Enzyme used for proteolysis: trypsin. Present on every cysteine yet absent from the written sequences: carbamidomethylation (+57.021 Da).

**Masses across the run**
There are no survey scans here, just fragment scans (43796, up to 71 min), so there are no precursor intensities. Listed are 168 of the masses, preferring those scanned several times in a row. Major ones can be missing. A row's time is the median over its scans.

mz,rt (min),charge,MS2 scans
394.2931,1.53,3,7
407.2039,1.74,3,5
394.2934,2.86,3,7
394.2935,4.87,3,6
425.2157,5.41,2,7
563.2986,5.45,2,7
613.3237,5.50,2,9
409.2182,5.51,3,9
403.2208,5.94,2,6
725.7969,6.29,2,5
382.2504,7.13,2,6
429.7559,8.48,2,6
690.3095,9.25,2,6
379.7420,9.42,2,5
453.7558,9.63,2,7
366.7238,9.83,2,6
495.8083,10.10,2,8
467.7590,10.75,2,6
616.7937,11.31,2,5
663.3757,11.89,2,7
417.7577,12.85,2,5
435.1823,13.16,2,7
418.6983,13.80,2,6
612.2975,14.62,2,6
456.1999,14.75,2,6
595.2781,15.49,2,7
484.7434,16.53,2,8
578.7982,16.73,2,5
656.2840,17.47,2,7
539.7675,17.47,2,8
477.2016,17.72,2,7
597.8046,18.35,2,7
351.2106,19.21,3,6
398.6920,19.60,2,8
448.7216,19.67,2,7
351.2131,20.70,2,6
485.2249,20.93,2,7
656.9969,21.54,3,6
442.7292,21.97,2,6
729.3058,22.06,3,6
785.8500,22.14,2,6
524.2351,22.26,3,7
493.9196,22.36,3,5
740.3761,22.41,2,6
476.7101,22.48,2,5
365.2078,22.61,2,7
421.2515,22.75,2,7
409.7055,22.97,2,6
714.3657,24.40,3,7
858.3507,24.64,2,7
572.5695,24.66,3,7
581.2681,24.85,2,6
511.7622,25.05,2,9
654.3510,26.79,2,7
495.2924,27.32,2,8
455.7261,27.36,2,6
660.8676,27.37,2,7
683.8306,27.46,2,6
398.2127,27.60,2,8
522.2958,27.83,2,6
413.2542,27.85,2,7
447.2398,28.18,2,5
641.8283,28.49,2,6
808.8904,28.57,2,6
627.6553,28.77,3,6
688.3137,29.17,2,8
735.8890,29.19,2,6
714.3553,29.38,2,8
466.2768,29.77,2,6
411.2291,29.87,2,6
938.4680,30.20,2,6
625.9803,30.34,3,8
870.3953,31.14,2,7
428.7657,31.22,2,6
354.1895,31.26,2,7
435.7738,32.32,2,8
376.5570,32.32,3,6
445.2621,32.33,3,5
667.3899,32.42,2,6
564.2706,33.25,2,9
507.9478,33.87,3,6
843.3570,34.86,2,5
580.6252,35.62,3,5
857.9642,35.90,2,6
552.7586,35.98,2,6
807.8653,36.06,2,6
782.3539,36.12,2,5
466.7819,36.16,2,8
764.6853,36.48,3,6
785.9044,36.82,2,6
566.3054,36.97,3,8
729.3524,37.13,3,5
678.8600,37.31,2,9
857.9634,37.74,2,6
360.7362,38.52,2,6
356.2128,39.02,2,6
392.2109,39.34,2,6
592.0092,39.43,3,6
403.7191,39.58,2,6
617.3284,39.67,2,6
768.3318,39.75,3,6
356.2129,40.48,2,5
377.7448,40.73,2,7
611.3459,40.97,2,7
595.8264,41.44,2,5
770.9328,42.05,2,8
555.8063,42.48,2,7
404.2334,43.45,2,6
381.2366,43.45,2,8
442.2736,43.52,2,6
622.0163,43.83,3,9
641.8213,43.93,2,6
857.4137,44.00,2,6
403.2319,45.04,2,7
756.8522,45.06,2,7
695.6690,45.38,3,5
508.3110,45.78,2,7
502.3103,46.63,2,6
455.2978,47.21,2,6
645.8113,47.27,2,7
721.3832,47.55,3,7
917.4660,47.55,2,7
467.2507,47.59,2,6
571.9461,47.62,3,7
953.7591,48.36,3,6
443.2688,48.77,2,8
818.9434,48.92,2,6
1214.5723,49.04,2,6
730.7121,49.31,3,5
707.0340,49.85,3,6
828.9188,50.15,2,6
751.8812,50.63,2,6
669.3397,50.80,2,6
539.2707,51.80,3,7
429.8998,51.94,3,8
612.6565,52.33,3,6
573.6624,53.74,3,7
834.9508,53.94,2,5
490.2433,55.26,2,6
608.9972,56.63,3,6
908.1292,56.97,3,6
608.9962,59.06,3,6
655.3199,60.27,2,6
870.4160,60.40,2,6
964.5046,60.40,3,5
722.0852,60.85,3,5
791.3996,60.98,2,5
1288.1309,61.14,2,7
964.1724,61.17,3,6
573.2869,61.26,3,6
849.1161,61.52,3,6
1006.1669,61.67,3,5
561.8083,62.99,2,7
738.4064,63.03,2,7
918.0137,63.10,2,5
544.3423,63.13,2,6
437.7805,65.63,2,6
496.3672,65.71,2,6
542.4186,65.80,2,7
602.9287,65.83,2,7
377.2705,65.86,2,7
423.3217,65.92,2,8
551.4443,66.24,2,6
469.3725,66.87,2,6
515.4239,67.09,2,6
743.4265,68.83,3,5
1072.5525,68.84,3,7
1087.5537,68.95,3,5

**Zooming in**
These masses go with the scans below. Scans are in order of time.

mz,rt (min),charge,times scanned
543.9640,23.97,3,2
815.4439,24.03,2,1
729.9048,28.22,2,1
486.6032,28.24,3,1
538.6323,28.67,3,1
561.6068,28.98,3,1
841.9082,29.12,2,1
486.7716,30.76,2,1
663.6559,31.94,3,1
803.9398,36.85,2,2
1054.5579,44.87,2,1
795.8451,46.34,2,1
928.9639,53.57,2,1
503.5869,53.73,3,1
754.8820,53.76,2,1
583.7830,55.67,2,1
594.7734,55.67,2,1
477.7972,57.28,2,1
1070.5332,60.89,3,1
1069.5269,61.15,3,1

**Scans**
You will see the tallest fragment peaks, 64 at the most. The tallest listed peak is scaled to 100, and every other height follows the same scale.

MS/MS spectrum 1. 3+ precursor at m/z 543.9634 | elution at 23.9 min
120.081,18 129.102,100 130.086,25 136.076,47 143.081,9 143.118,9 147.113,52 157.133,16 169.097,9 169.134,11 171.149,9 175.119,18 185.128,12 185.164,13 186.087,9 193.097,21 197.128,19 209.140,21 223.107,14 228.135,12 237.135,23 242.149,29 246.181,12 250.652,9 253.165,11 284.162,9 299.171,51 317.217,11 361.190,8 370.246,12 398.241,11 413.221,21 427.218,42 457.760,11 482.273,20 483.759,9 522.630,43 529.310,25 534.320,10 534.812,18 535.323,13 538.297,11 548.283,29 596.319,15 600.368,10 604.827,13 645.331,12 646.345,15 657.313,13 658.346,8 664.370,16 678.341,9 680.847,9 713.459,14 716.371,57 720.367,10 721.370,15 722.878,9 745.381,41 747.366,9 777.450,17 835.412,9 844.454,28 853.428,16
Peak labels: 147.113 (y1), 535.323 (y4), 664.370 (y5), 777.450 (y6), 457.760 (y7(2+)), 680.847 (y11(2+)), 482.273 (b4), 645.331 (b5), 716.371 (b6), 853.428 (b7), 427.218 (b7(2+)), 483.759 (b8(2+)), 548.283 (b9(2+)), 604.827 (b10(2+)), 678.341 (b11(2+)), 129.102 (y1-18), 130.086 (y1-17), 600.368 (y5-64), 713.459 (y6-64), 253.165 (b2-17), 175.119 (b3-18(2+)), 835.412 (b7-18), 522.630 (precursor-64(3+)), 136.076 (immonium Y)
Proposed sequence: IRPDYAHIELM[+15.9949]KK
Probability correct: 0.99

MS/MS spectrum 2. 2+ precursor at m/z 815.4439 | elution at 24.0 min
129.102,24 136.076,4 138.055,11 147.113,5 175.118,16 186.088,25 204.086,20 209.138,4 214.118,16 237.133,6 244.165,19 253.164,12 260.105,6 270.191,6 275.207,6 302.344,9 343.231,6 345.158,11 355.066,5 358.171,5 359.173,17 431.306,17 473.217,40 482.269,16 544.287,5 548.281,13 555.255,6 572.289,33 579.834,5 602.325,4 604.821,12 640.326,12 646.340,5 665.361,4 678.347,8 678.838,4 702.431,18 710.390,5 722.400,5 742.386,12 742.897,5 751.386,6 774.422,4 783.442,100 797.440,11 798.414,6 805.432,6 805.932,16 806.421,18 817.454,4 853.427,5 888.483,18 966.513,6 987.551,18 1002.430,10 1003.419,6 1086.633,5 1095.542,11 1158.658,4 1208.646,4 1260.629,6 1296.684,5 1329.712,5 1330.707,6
Same neutral mass as scan 1, at another charge and at about the same time. The peaks in common include scan 1's b4, b7, b9(2+), b10(2+), b11(2+) and y1.
Peak labels: 147.113 (y1), 275.207 (y2), 270.191 (b2), 482.269 (b4), 853.427 (b7), 966.513 (b8), 1095.542 (b9), 548.281 (b9(2+)), 1208.646 (b10), 604.821 (b10(2+)), 678.347 (b11(2+)), 742.386 (b12(2+)), 129.102 (y1-18), 1296.684 (y11-64), 253.164 (b2-17), 783.442 (precursor-64(2+)), 136.076 (immonium Y)
Proposed sequence: IRPDYAHIELM[+15.9949]KK
Probability correct: 0.99

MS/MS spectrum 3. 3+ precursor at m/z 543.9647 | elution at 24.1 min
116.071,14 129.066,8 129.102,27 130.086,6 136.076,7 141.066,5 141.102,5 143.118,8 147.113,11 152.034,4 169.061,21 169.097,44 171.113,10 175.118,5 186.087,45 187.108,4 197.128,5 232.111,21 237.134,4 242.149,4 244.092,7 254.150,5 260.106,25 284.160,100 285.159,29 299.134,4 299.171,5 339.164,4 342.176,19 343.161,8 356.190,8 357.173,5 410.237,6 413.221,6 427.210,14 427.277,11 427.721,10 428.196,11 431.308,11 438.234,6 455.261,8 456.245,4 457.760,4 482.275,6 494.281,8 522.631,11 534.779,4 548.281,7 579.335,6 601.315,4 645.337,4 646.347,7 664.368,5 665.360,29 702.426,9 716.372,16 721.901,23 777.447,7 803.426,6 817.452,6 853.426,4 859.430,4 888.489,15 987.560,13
Same neutral mass as scan 2, in a different charge state and at about the same time. The peaks in common include scan 2's b4, b7, b9(2+) and y1.
Peak labels: 147.113 (y1), 664.368 (y5), 777.447 (y6), 457.760 (y7(2+)), 482.275 (b4), 645.337 (b5), 716.372 (b6), 853.426 (b7), 548.281 (b9(2+)), 129.102 (y1-18), 130.086 (y1-17), 175.118 (b3-18(2+)), 522.631 (precursor-64(3+)), 136.076 (immonium Y)
Proposed sequence: IRPDYAHIELM[+15.9949]KK
Probability correct: 0.90

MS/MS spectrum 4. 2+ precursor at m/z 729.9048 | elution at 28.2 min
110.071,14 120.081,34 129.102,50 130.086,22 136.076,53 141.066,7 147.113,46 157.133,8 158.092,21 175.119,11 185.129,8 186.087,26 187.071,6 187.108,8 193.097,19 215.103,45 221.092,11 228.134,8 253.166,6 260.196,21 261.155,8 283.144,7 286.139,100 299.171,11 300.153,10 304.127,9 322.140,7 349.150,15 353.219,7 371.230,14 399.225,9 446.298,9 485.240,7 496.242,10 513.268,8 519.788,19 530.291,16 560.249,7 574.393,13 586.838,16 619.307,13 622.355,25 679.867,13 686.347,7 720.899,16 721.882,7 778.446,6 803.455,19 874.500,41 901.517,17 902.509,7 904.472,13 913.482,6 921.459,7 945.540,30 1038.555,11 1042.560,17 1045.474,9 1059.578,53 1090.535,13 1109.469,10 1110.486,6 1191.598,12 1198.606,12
Peak labels: 147.113 (y1), 260.196 (y2), 446.298 (y4), 574.393 (y5), 803.455 (y7), 874.500 (y8), 945.540 (y9), 1059.578 (y10), 530.291 (y10(2+)), 586.838 (y11(2+)), 622.355 (y12(2+)), 679.867 (y13(2+)), 215.103 (b2), 286.139 (b3), 399.225 (b4), 513.268 (b5), 1198.606 (b12), 129.102 (y1-18), 130.086 (y1-17), 1042.560 (y10-17), 496.242 (b5-17), 187.108 (a2), 371.230 (a4), 157.133 (int AL-28), 158.092 (int NA-28), 185.129 (int AL), 186.087 (int NA), 187.071 (int DA), 228.134 (int LN), 299.171 (int ALN), 300.153 (int DAL)
Proposed sequence: VDALNAANDKSVIK as its M+1 isotope
Probability correct: 0.99

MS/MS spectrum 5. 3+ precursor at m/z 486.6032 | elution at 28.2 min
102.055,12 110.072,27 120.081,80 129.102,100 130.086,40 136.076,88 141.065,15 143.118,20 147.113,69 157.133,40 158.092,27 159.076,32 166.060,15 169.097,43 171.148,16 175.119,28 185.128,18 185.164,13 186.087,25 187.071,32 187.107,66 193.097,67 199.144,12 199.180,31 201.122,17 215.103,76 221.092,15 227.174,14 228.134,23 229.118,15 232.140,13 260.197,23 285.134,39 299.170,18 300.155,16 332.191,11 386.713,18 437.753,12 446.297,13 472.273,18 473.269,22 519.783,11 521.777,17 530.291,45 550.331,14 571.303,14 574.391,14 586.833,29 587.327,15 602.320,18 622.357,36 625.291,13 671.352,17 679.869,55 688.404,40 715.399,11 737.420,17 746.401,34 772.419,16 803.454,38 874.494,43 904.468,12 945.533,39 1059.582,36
Peak labels: 147.113 (y1), 260.197 (y2), 446.297 (y4), 574.391 (y5), 803.454 (y7), 874.494 (y8), 437.753 (y8(2+)), 945.533 (y9), 473.269 (y9(2+)), 1059.582 (y10), 530.291 (y10(2+)), 586.833 (y11(2+)), 622.357 (y12(2+)), 679.869 (y13(2+)), 215.103 (b2), 129.102 (y1-18), 130.086 (y1-17), 521.777 (y10-17(2+)), 671.352 (y13-17(2+)), 187.107 (a2), 299.170 (int ALN), 300.155 (int DAL)
Proposed sequence: VDALNAANDKSVIK
Probability correct: 0.99

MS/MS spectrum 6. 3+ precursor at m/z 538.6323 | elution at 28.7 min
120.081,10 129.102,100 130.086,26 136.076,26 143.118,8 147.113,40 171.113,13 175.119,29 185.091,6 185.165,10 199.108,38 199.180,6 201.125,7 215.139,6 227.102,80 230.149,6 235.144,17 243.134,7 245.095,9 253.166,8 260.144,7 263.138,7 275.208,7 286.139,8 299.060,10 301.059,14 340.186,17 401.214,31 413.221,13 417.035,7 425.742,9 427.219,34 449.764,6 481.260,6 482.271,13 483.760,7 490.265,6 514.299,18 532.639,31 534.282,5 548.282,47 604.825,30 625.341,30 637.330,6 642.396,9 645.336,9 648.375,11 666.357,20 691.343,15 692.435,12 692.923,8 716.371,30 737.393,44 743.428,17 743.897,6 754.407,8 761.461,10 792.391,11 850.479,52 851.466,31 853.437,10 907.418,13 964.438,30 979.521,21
Compared with scan 1, the neutral mass is about 15.99 Da lighter. Shared peaks include scan 1's b5, b6, b7, b7(2+), b8(2+), b9(2+), b10(2+) and y1. Moved by the same mass, divided by the ion's charge: scan 1's y5 to 648.375, y6 to 761.461, y7(2+) to 449.764.
Peak labels: 147.113 (y1), 275.208 (y2), 648.375 (y5), 761.461 (y6), 449.764 (y7(2+)), 482.271 (b4), 645.336 (b5), 716.371 (b6), 853.437 (b7), 427.219 (b7(2+)), 483.760 (b8(2+)), 548.282 (b9(2+)), 604.825 (b10(2+)), 129.102 (y1-18), 130.086 (y1-17), 253.166 (b2-17), 175.119 (b3-18(2+)), 136.076 (immonium Y)
Proposed sequence: IRPDYAHIELMKK
Probability correct: 0.99

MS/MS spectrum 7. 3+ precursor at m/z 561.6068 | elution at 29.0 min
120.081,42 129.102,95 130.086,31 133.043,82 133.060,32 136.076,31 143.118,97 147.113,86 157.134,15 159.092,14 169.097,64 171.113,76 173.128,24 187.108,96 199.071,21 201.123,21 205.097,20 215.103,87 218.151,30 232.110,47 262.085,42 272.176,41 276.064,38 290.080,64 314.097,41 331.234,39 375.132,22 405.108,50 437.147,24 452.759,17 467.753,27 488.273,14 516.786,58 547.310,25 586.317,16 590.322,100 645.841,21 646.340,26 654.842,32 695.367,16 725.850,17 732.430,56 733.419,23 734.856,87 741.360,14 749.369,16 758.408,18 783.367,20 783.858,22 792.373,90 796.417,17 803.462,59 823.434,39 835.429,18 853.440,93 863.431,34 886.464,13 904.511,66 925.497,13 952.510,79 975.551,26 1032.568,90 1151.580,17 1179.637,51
Peak labels: 147.113 (y1), 218.151 (y2), 331.234 (y3), 547.310 (y5), 732.430 (y7), 803.462 (y8), 904.511 (y9), 452.759 (y9(2+)), 975.551 (y10), 488.273 (y10(2+)), 1032.568 (y11), 516.786 (y11(2+)), 1179.637 (y12), 590.322 (y12(2+)), 654.842 (y13(2+)), 734.856 (y14(2+)), 792.373 (y15(2+)), 215.103 (b2), 375.132 (b3), 129.102 (y1-18), 130.086 (y1-17), 201.123 (y2-17), 645.841 (y13-18(2+)), 725.850 (y14-18(2+)), 783.367 (y15-18(2+)), 783.858 (y15-17(2+)), 187.108 (a2), 205.097 (int FG), 262.085 (int CE-28), 276.064 (int DC), 290.080 (int CE), 405.108 (int DCE), 437.147 (int CEF), 120.081 (immonium F), 133.043 (immonium C(cam)), 646.340 (y13-18(2+) 13C)
Proposed sequence: VDCEFGATAGKTDLAK
Probability correct: 0.99

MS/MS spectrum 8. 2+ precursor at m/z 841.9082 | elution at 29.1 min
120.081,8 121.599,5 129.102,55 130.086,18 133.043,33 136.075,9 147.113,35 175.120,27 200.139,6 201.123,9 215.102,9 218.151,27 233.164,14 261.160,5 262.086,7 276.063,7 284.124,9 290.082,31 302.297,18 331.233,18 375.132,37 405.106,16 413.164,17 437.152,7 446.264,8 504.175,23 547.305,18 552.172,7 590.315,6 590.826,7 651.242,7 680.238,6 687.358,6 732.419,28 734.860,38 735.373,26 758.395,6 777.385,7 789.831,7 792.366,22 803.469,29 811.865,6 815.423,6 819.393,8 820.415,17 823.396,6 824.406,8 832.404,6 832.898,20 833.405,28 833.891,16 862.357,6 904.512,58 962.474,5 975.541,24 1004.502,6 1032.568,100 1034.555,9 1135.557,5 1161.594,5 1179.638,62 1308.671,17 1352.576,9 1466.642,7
Same neutral mass as scan 7, in a different charge state and at about the same time. Recurring here: scan 7's y8, y9, y10, y11, y12, y12(2+), y14(2+) and y15(2+).
Peak labels: 147.113 (y1), 218.151 (y2), 331.233 (y3), 446.264 (y4), 547.305 (y5), 732.419 (y7), 803.469 (y8), 904.512 (y9), 975.541 (y10), 1032.568 (y11), 1179.638 (y12), 590.315 (y12(2+)), 1308.671 (y13), 734.860 (y14(2+)), 792.366 (y15(2+)), 215.102 (b2), 375.132 (b3), 504.175 (b4), 651.242 (b5), 1352.576 (b13), 129.102 (y1-18), 130.086 (y1-17), 200.139 (y2-18), 201.123 (y2-17), 832.898 (precursor-18(2+)), 833.405 (precursor-17(2+)), 262.086 (int CE-28), 276.063 (int DC), 290.082 (int CE), 405.106 (int DCE), 552.172 (int DCEF), 120.081 (immonium F), 133.043 (immonium C(cam))
Proposed sequence: VDCEFGATAGKTDLAK
Probability correct: 0.99

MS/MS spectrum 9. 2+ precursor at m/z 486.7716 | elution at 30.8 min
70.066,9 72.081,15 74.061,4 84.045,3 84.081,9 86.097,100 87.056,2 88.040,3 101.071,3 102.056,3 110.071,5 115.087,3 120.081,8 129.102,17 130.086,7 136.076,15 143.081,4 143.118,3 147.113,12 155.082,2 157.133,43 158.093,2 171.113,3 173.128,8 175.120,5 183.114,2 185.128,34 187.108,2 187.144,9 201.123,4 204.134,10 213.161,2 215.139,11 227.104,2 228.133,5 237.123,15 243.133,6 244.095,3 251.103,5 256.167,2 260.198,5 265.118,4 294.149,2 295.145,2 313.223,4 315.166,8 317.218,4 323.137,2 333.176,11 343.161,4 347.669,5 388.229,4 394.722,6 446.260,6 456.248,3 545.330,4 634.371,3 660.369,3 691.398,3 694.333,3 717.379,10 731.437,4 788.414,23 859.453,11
Peak labels: 147.113 (y1), 204.134 (y2), 333.176 (y3), 446.260 (y4), 545.330 (y5), 717.379 (y7), 788.414 (y8), 859.453 (y9), 185.128 (b2), 256.167 (b3), 129.102 (y1-18), 130.086 (y1-17), 187.108 (y2-17), 315.166 (y3-18), 157.133 (a2), 115.087 (int AA-28), 143.081 (int AA), 213.161 (int VI), 215.139 (int IE-28), 243.133 (int IE), 244.095 (int AGD), 343.161 (int AGDV), 72.081 (immonium V), 84.045 (immonium E-18), 84.081 (immonium K-17), 86.097 (immonium L/I), 88.040 (immonium D), 102.056 (immonium E)
Proposed sequence: LAAGDVIEGK
Probability correct: 0.99

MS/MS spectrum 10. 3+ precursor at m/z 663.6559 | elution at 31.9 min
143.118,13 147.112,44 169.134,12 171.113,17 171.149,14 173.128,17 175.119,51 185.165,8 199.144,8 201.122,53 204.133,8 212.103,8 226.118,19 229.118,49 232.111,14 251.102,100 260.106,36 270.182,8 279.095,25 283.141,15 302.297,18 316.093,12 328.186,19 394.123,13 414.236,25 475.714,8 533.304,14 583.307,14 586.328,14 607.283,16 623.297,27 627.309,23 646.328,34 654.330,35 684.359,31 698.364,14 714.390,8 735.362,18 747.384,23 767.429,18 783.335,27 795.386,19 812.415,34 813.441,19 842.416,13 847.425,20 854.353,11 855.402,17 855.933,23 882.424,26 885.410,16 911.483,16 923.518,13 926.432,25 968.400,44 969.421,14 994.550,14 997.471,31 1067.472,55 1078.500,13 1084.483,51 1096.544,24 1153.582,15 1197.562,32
Peak labels: 147.112 (y1), 583.307 (y5), 684.359 (y6), 812.415 (y7), 911.483 (y8), 1153.582 (y10), 698.364 (y12(2+)), 855.933 (y15(2+)), 279.095 (b2), 475.714 (b8(2+)), 795.386 (y7-17), 847.425 (y15-17(2+)), 251.102 (a2)
Proposed sequence: DYD[+14.0157]SVNKNQVQTSTTFK
Probability correct: 0.65
Lower-ranked matches: DYDSVNK[+14.0157]NQVQTSTTFK 0.15

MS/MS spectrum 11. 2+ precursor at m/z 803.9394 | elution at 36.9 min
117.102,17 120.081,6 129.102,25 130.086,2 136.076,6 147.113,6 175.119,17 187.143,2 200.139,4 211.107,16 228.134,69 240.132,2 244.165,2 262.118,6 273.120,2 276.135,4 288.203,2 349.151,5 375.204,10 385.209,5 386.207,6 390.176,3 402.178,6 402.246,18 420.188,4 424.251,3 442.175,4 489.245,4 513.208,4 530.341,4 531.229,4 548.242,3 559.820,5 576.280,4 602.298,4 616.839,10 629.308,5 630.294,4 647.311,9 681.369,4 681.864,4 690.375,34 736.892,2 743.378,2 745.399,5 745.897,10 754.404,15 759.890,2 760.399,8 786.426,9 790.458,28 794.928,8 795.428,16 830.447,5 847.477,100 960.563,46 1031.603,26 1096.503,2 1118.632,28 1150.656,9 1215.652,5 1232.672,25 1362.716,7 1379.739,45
Peak labels: 175.119 (y1), 288.203 (y2), 402.246 (y4), 530.341 (y5), 790.458 (y7), 847.477 (y8), 960.563 (y9), 1031.603 (y10), 1118.632 (y11), 559.820 (y11(2+)), 1232.672 (y12), 616.839 (y12(2+)), 1379.739 (y13), 690.375 (y13(2+)), 754.404 (y14(2+)), 228.134 (b2), 375.204 (b3), 489.245 (b4), 576.280 (b5), 647.311 (b6), 760.399 (b7), 830.447 (y8-17), 1215.652 (y12-17), 1362.716 (y13-17), 681.369 (y13-18(2+)), 681.864 (y13-17(2+)), 745.399 (y14-18(2+)), 745.897 (y14-17(2+)), 211.107 (b2-17), 629.308 (b6-18), 630.294 (b6-17), 743.378 (b7-17), 200.139 (a2), 794.928 (precursor-18(2+)), 795.428 (precursor-17(2+)), 262.118 (int FN), 273.120 (int NSA), 276.135 (int QF), 349.151 (int FNS), 390.176 (int QFN), 420.188 (int FNSA), 120.081 (immonium F), 136.076 (immonium Y)
Proposed sequence: VQFNSAIGPYKGGLR
Probability correct: 0.99

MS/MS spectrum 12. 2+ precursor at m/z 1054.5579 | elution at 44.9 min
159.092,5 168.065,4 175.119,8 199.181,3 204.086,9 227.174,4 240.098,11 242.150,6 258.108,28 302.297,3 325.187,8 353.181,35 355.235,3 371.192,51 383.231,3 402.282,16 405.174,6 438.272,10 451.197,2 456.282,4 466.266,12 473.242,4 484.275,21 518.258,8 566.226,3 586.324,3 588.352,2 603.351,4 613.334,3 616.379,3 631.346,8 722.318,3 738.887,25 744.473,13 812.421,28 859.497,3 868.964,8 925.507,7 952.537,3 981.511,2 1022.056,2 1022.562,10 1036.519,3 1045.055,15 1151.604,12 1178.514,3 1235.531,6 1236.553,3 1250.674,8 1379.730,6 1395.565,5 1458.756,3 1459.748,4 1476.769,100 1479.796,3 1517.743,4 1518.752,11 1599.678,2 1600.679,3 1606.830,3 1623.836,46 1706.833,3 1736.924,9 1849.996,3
Peak labels: 175.119 (y1), 402.282 (y3), 616.379 (y5), 744.473 (y6), 859.497 (y7), 1022.562 (y8), 1151.604 (y9), 1250.674 (y10), 1476.769 (y12), 738.887 (y12(2+)), 1623.836 (y13), 812.421 (y13(2+)), 1736.924 (y14), 868.964 (y14(2+)), 1849.996 (y15), 925.507 (y15(2+)), 258.108 (b2), 371.192 (b3), 484.275 (b4), 631.346 (b5), 1458.756 (y12-18), 1459.748 (y12-17), 240.098 (b2-18), 353.181 (b3-18), 466.266 (b4-18), 613.334 (b5-18), 456.282 (a4), 603.351 (a5), 1045.055 (precursor-18(2+)), 199.181 (int LI-28), 227.174 (int LI), 242.150 (int QL), 355.235 (int QLI), 473.242 (int FPEV)
Proposed sequence: EQLIFPEVEYDKVDKVR as its M+1 isotope
Probability correct: 0.99

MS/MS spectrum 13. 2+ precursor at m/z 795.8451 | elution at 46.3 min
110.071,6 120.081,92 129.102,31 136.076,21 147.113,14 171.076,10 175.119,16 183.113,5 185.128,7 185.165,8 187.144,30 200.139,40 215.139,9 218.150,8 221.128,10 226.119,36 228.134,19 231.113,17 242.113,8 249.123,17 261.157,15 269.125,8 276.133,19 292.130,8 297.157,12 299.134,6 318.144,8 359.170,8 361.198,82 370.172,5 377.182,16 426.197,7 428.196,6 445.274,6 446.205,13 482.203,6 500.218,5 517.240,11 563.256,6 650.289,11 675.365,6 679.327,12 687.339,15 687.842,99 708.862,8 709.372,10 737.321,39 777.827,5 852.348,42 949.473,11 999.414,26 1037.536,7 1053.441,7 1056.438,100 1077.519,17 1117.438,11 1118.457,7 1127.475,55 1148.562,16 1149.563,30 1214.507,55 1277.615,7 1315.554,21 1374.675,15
Peak labels: 175.119 (y1), 361.198 (y2), 563.256 (y4), 650.289 (y5), 737.321 (y6), 852.348 (y7), 999.414 (y8), 1056.438 (y9), 1127.475 (y10), 1214.507 (y11), 1315.554 (y12), 276.133 (b3), 377.182 (b4), 359.170 (b4-18), 446.205 (b5-18), 517.240 (b6-18), 221.128 (int FT-28), 231.113 (int FT-18), 249.123 (int FT), 120.081 (immonium F)
Proposed sequence: GAFTSAGFDSSSDWR
Probability correct: 0.99

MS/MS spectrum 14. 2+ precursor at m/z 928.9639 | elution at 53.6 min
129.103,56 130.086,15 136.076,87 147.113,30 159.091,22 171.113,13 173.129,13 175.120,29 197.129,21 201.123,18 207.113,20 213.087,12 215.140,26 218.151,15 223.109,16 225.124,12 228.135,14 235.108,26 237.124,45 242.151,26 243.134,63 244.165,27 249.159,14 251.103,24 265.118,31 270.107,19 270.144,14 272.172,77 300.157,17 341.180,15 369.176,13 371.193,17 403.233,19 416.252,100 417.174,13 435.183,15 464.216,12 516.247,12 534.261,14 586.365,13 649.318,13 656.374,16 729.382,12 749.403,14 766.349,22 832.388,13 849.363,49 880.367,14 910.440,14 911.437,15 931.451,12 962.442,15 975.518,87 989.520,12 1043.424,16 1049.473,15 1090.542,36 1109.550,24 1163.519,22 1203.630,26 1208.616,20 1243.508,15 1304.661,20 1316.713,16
Peak labels: 147.113 (y1), 416.252 (y4), 975.518 (y9), 1090.542 (y10), 1203.630 (y11), 1316.713 (y12), 235.108 (b2), 129.103 (y1-18), 130.086 (y1-17), 207.113 (a2), 270.144 (int PAT), 136.076 (immonium Y)
Proposed sequence: YASSMLLDPEYGIPATK as its M+1 isotope
Probability correct: 0.99

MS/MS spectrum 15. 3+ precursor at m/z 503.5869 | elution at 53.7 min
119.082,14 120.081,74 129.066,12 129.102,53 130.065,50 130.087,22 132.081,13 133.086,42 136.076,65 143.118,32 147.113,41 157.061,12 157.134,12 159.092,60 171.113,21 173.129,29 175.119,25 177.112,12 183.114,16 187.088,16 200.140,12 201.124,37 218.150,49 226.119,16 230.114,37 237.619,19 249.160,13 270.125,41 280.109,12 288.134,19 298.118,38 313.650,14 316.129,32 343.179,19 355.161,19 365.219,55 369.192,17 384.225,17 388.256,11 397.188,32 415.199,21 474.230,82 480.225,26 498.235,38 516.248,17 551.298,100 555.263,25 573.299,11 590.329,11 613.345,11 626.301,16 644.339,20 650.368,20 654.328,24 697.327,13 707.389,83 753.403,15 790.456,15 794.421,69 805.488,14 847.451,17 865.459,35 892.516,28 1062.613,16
Peak labels: 147.113 (y1), 218.150 (y2), 365.219 (y3), 183.114 (y3(2+)), 551.298 (y4), 650.368 (y5), 707.389 (y6), 794.421 (y7), 865.459 (y8), 316.129 (b2), 415.199 (b3), 516.248 (b4), 129.102 (y1-18), 130.087 (y1-17), 200.140 (y2-18), 201.124 (y2-17), 847.451 (y8-18), 298.118 (b2-18), 397.188 (b3-18), 498.235 (b4-18), 697.327 (b6-18), 288.134 (a2), 230.114 (int TQ), 343.179 (int GVW), 120.081 (immonium F), 159.092 (immonium W)
Proposed sequence: EWVTQASGVWFAK
Probability correct: 0.90

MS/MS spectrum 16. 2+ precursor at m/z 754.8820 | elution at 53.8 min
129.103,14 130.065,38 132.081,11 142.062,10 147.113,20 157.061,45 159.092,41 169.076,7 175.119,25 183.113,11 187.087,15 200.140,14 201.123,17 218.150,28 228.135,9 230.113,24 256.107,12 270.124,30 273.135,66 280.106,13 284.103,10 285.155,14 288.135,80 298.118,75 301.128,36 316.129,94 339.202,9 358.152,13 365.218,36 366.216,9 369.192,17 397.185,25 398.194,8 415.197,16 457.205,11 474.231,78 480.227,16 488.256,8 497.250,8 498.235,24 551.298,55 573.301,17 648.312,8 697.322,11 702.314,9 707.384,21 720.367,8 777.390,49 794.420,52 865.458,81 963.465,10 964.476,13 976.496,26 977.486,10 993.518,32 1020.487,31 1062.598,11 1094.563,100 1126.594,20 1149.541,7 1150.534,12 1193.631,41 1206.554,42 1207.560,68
Same neutral mass as scan 15, in a different charge state and at about the same time. Recurring here: scan 15's b3, y1, y2, y3, y4, y6, y7 and y8.
Peak labels: 147.113 (y1), 218.150 (y2), 365.218 (y3), 551.298 (y4), 707.384 (y6), 794.420 (y7), 865.458 (y8), 993.518 (y9), 1094.563 (y10), 1193.631 (y11), 316.129 (b2), 415.197 (b3), 129.103 (y1-18), 200.140 (y2-18), 201.123 (y2-17), 777.390 (y7-17), 976.496 (y9-17), 488.256 (y9-18(2+)), 298.118 (b2-18), 397.185 (b3-18), 498.235 (b4-18), 288.135 (a2), 230.113 (int TQ), 159.092 (immonium W)
Proposed sequence: EWVTQASGVWFAK
Probability correct: 0.99
Probably mixed in: NWGEGWGFVPSDR [z=2] - 175.119 (y1), 301.128 (b2), 358.152 (b3), 474.231 (y4), 573.301 (y5), 720.367 (y6), 963.465 (y8), 1020.487 (y9), 1206.554 (y11)

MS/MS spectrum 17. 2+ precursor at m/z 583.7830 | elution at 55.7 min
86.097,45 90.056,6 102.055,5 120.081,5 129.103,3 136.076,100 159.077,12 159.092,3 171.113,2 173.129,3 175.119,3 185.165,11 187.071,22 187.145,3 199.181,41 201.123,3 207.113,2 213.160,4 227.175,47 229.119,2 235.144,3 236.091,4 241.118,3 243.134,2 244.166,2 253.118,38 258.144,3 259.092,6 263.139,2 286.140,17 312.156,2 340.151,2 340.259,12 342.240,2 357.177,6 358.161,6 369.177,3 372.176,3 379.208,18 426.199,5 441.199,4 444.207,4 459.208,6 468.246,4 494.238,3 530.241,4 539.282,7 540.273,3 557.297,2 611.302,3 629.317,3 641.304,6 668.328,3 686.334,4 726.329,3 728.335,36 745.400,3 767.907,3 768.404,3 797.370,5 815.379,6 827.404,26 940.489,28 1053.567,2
Peak labels: 90.056 (y1), 253.118 (y2), 187.071 (b2), 286.140 (b3), 357.177 (b4), 444.207 (b5), 557.297 (b6), 686.334 (b7), 815.379 (b8), 426.199 (b5-18), 539.282 (b6-18), 668.328 (b7-18), 797.370 (b8-18), 159.077 (a2), 258.144 (a3), 171.113 (int AV), 173.129 (int SI-28), 201.123 (int SI), 229.119 (int EV), 235.144 (int VY-28), 243.134 (int IE), 259.092 (int EE), 263.139 (int VY), 340.151 (int EEV-18), 358.161 (int EEV), 372.176 (int IEE), 459.208 (int SIEE), 86.097 (immonium L/I), 102.055 (immonium E), 136.076 (immonium Y)
Proposed sequence: DAVASIEEVYA
Probability correct: 0.99
Probably mixed in: LLLVSFDGFR [z=2] - 175.119 (y1), 227.175 (b2), 340.259 (b3), 379.208 (y3), 494.238 (y4), 641.304 (y5), 728.335 (y6), 827.404 (y7), 940.489 (y8), 1053.567 (y9)

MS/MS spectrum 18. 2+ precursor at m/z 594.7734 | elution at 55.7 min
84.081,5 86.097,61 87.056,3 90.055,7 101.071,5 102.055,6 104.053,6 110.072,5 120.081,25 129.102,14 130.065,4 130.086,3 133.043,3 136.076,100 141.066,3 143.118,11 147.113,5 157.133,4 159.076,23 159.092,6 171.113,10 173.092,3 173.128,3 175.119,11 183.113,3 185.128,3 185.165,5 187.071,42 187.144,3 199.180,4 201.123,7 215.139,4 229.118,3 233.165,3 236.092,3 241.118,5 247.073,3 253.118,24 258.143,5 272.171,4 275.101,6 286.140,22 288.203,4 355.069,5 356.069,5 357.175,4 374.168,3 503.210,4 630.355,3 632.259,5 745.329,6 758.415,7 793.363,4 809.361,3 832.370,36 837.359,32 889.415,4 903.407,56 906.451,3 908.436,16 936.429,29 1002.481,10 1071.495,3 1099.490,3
Compared with scan 17, this peptide measures about 21.98 Da heavier. The peaks in common include that scan's b2, b3, b4, y1 and y2. Shifted by that mass: that scan's b8 to 837.359.
Peak labels: 90.055 (y1), 253.118 (y2), 503.210 (y4), 632.259 (y5), 832.370 (y7), 903.407 (y8), 1002.481 (y9), 187.071 (b2), 286.140 (b3), 357.175 (b4), 837.359 (b8), 936.429 (b9), 1099.490 (b10), 159.076 (a2), 258.143 (a3), 809.361 (a8), 908.436 (a9), 1071.495 (a10), 143.118 (int AV-28), 171.113 (int AV), 173.128 (int SI-28), 183.113 (int SI-18), 201.123 (int SI), 86.097 (immonium L/I), 102.055 (immonium E), 136.076 (immonium Y)
Proposed sequence: DAVASIEEVYA with a sodium ion in place of a proton (+21.982 Da) (unlocalised)
Probability correct: 0.90

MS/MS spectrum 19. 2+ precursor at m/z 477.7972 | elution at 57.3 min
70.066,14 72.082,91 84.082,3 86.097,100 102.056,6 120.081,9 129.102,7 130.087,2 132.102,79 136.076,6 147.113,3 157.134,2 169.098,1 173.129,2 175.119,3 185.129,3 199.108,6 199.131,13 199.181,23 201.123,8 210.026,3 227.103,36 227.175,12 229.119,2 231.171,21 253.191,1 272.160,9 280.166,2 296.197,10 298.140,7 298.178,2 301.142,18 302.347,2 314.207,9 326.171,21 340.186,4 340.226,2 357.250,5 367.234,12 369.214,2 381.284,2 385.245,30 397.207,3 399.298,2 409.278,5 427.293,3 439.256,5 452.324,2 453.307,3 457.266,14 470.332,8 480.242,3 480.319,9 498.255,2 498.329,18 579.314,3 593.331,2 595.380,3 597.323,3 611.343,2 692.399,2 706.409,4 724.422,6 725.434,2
Peak labels: 132.102 (y1), 231.171 (y2), 457.266 (y4), 227.175 (b2), 314.207 (b3), 427.293 (b4), 498.329 (b5), 595.380 (b6), 724.422 (b7), 439.256 (y4-18), 296.197 (b3-18), 409.278 (b4-18), 480.319 (b5-18), 706.409 (b7-18), 199.181 (a2), 399.298 (a4), 470.332 (a5), 157.134 (int LA-28), 169.098 (int AP), 173.129 (int IS-28), 185.129 (int LA), 199.108 (int PE-28), 201.123 (int IS), 227.103 (int PE), 229.119 (int EV), 272.160 (int SLA), 298.140 (int APE), 326.171 (int PEV), 369.214 (int SLAP), 385.245 (int ISLA), 397.207 (int APEV), 70.066 (immonium P), 72.082 (immonium V), 86.097 (immonium L/I), 102.056 (immonium E)
Proposed sequence: IISLAPEVL
Probability correct: 0.90

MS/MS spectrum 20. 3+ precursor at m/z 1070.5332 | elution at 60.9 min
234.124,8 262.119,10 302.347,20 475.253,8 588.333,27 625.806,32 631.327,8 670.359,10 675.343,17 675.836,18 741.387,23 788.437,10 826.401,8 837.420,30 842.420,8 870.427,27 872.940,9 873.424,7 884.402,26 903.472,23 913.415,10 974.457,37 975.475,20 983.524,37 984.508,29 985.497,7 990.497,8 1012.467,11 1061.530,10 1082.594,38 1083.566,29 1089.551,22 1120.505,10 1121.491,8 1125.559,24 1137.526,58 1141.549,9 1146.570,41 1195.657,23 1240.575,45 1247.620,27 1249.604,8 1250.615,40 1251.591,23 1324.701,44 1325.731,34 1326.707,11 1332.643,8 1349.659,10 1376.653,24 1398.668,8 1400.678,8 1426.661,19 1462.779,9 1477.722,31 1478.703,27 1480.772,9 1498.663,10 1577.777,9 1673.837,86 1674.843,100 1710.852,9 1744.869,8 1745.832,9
Peak labels: 670.359 (y6), 741.387 (y7), 870.427 (y8), 983.524 (y9), 1082.594 (y10), 1195.657 (y11), 1324.701 (y12), 1332.643 (y24(2+)), 884.402 (b8), 1012.467 (b9), 1125.559 (b10), 1240.575 (b11), 1426.661 (b12), 1462.779 (y14-18), 975.475 (y18-17(2+)), 1089.551 (y20-17(2+)), 1398.668 (a12)
Proposed sequence: VSAERDPEQIDWANDGVEIVLEATGFFAK as its M+3 isotope
Probability correct: 0.80
Lower-ranked matches: VSAERDPEQIDWAN[+0.9840]DGVEIVLEATGFFAK as its M+2 isotope 0.05

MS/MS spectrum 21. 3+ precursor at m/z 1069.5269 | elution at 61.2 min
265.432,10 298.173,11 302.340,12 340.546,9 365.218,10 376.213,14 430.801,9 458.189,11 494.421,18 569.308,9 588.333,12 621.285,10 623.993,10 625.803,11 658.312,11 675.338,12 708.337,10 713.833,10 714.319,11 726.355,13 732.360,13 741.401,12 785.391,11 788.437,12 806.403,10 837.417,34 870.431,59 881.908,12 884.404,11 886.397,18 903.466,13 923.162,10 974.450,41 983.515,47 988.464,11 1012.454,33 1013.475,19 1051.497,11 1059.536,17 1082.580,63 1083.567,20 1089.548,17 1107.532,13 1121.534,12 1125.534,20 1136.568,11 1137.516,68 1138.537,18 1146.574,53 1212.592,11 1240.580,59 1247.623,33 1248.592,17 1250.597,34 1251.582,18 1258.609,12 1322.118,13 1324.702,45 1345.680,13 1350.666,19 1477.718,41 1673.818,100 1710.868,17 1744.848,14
Peak labels: 365.218 (y3), 569.308 (y5), 741.401 (y7), 870.431 (y8), 983.515 (y9), 1082.580 (y10), 1324.702 (y12), 658.312 (b6), 884.404 (b8), 1012.454 (b9), 1125.534 (b10), 1240.580 (b11), 713.833 (b12(2+)), 1089.548 (y20-17(2+)), 1107.532 (b10-18)
Proposed sequence: VSAERDPEQIDWANDGVEIVLEATGFFAK
Probability correct: 0.90

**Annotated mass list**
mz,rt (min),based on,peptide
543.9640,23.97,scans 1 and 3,IRPDYAHIELM[+15.9949]KK
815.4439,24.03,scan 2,IRPDYAHIELM[+15.9949]KK
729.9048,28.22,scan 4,VDALNAANDKSVIK as its M+1 isotope
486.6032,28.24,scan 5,VDALNAANDKSVIK
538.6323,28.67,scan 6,IRPDYAHIELMKK
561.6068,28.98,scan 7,VDCEFGATAGKTDLAK
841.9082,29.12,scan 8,VDCEFGATAGKTDLAK
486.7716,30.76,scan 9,LAAGDVIEGK
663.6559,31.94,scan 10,DYD[+14.0157]SVNKNQVQTSTTFK (uncertain)
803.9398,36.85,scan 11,VQFNSAIGPYKGGLR
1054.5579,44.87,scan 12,EQLIFPEVEYDKVDKVR as its M+1 isotope
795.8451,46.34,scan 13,GAFTSAGFDSSSDWR
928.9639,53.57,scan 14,YASSMLLDPEYGIPATK as its M+1 isotope
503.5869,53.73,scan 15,EWVTQASGVWFAK
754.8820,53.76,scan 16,EWVTQASGVWFAK
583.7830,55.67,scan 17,DAVASIEEVYA
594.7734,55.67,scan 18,DAVASIEEVYA with a sodium ion in place of a proton (+21.982 Da) (unlocalised)
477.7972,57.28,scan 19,IISLAPEVL
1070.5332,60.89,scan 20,VSAERDPEQIDWANDGVEIVLEATGFFAK as its M+3 isotope (uncertain)
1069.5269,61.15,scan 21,VSAERDPEQIDWANDGVEIVLEATGFFAK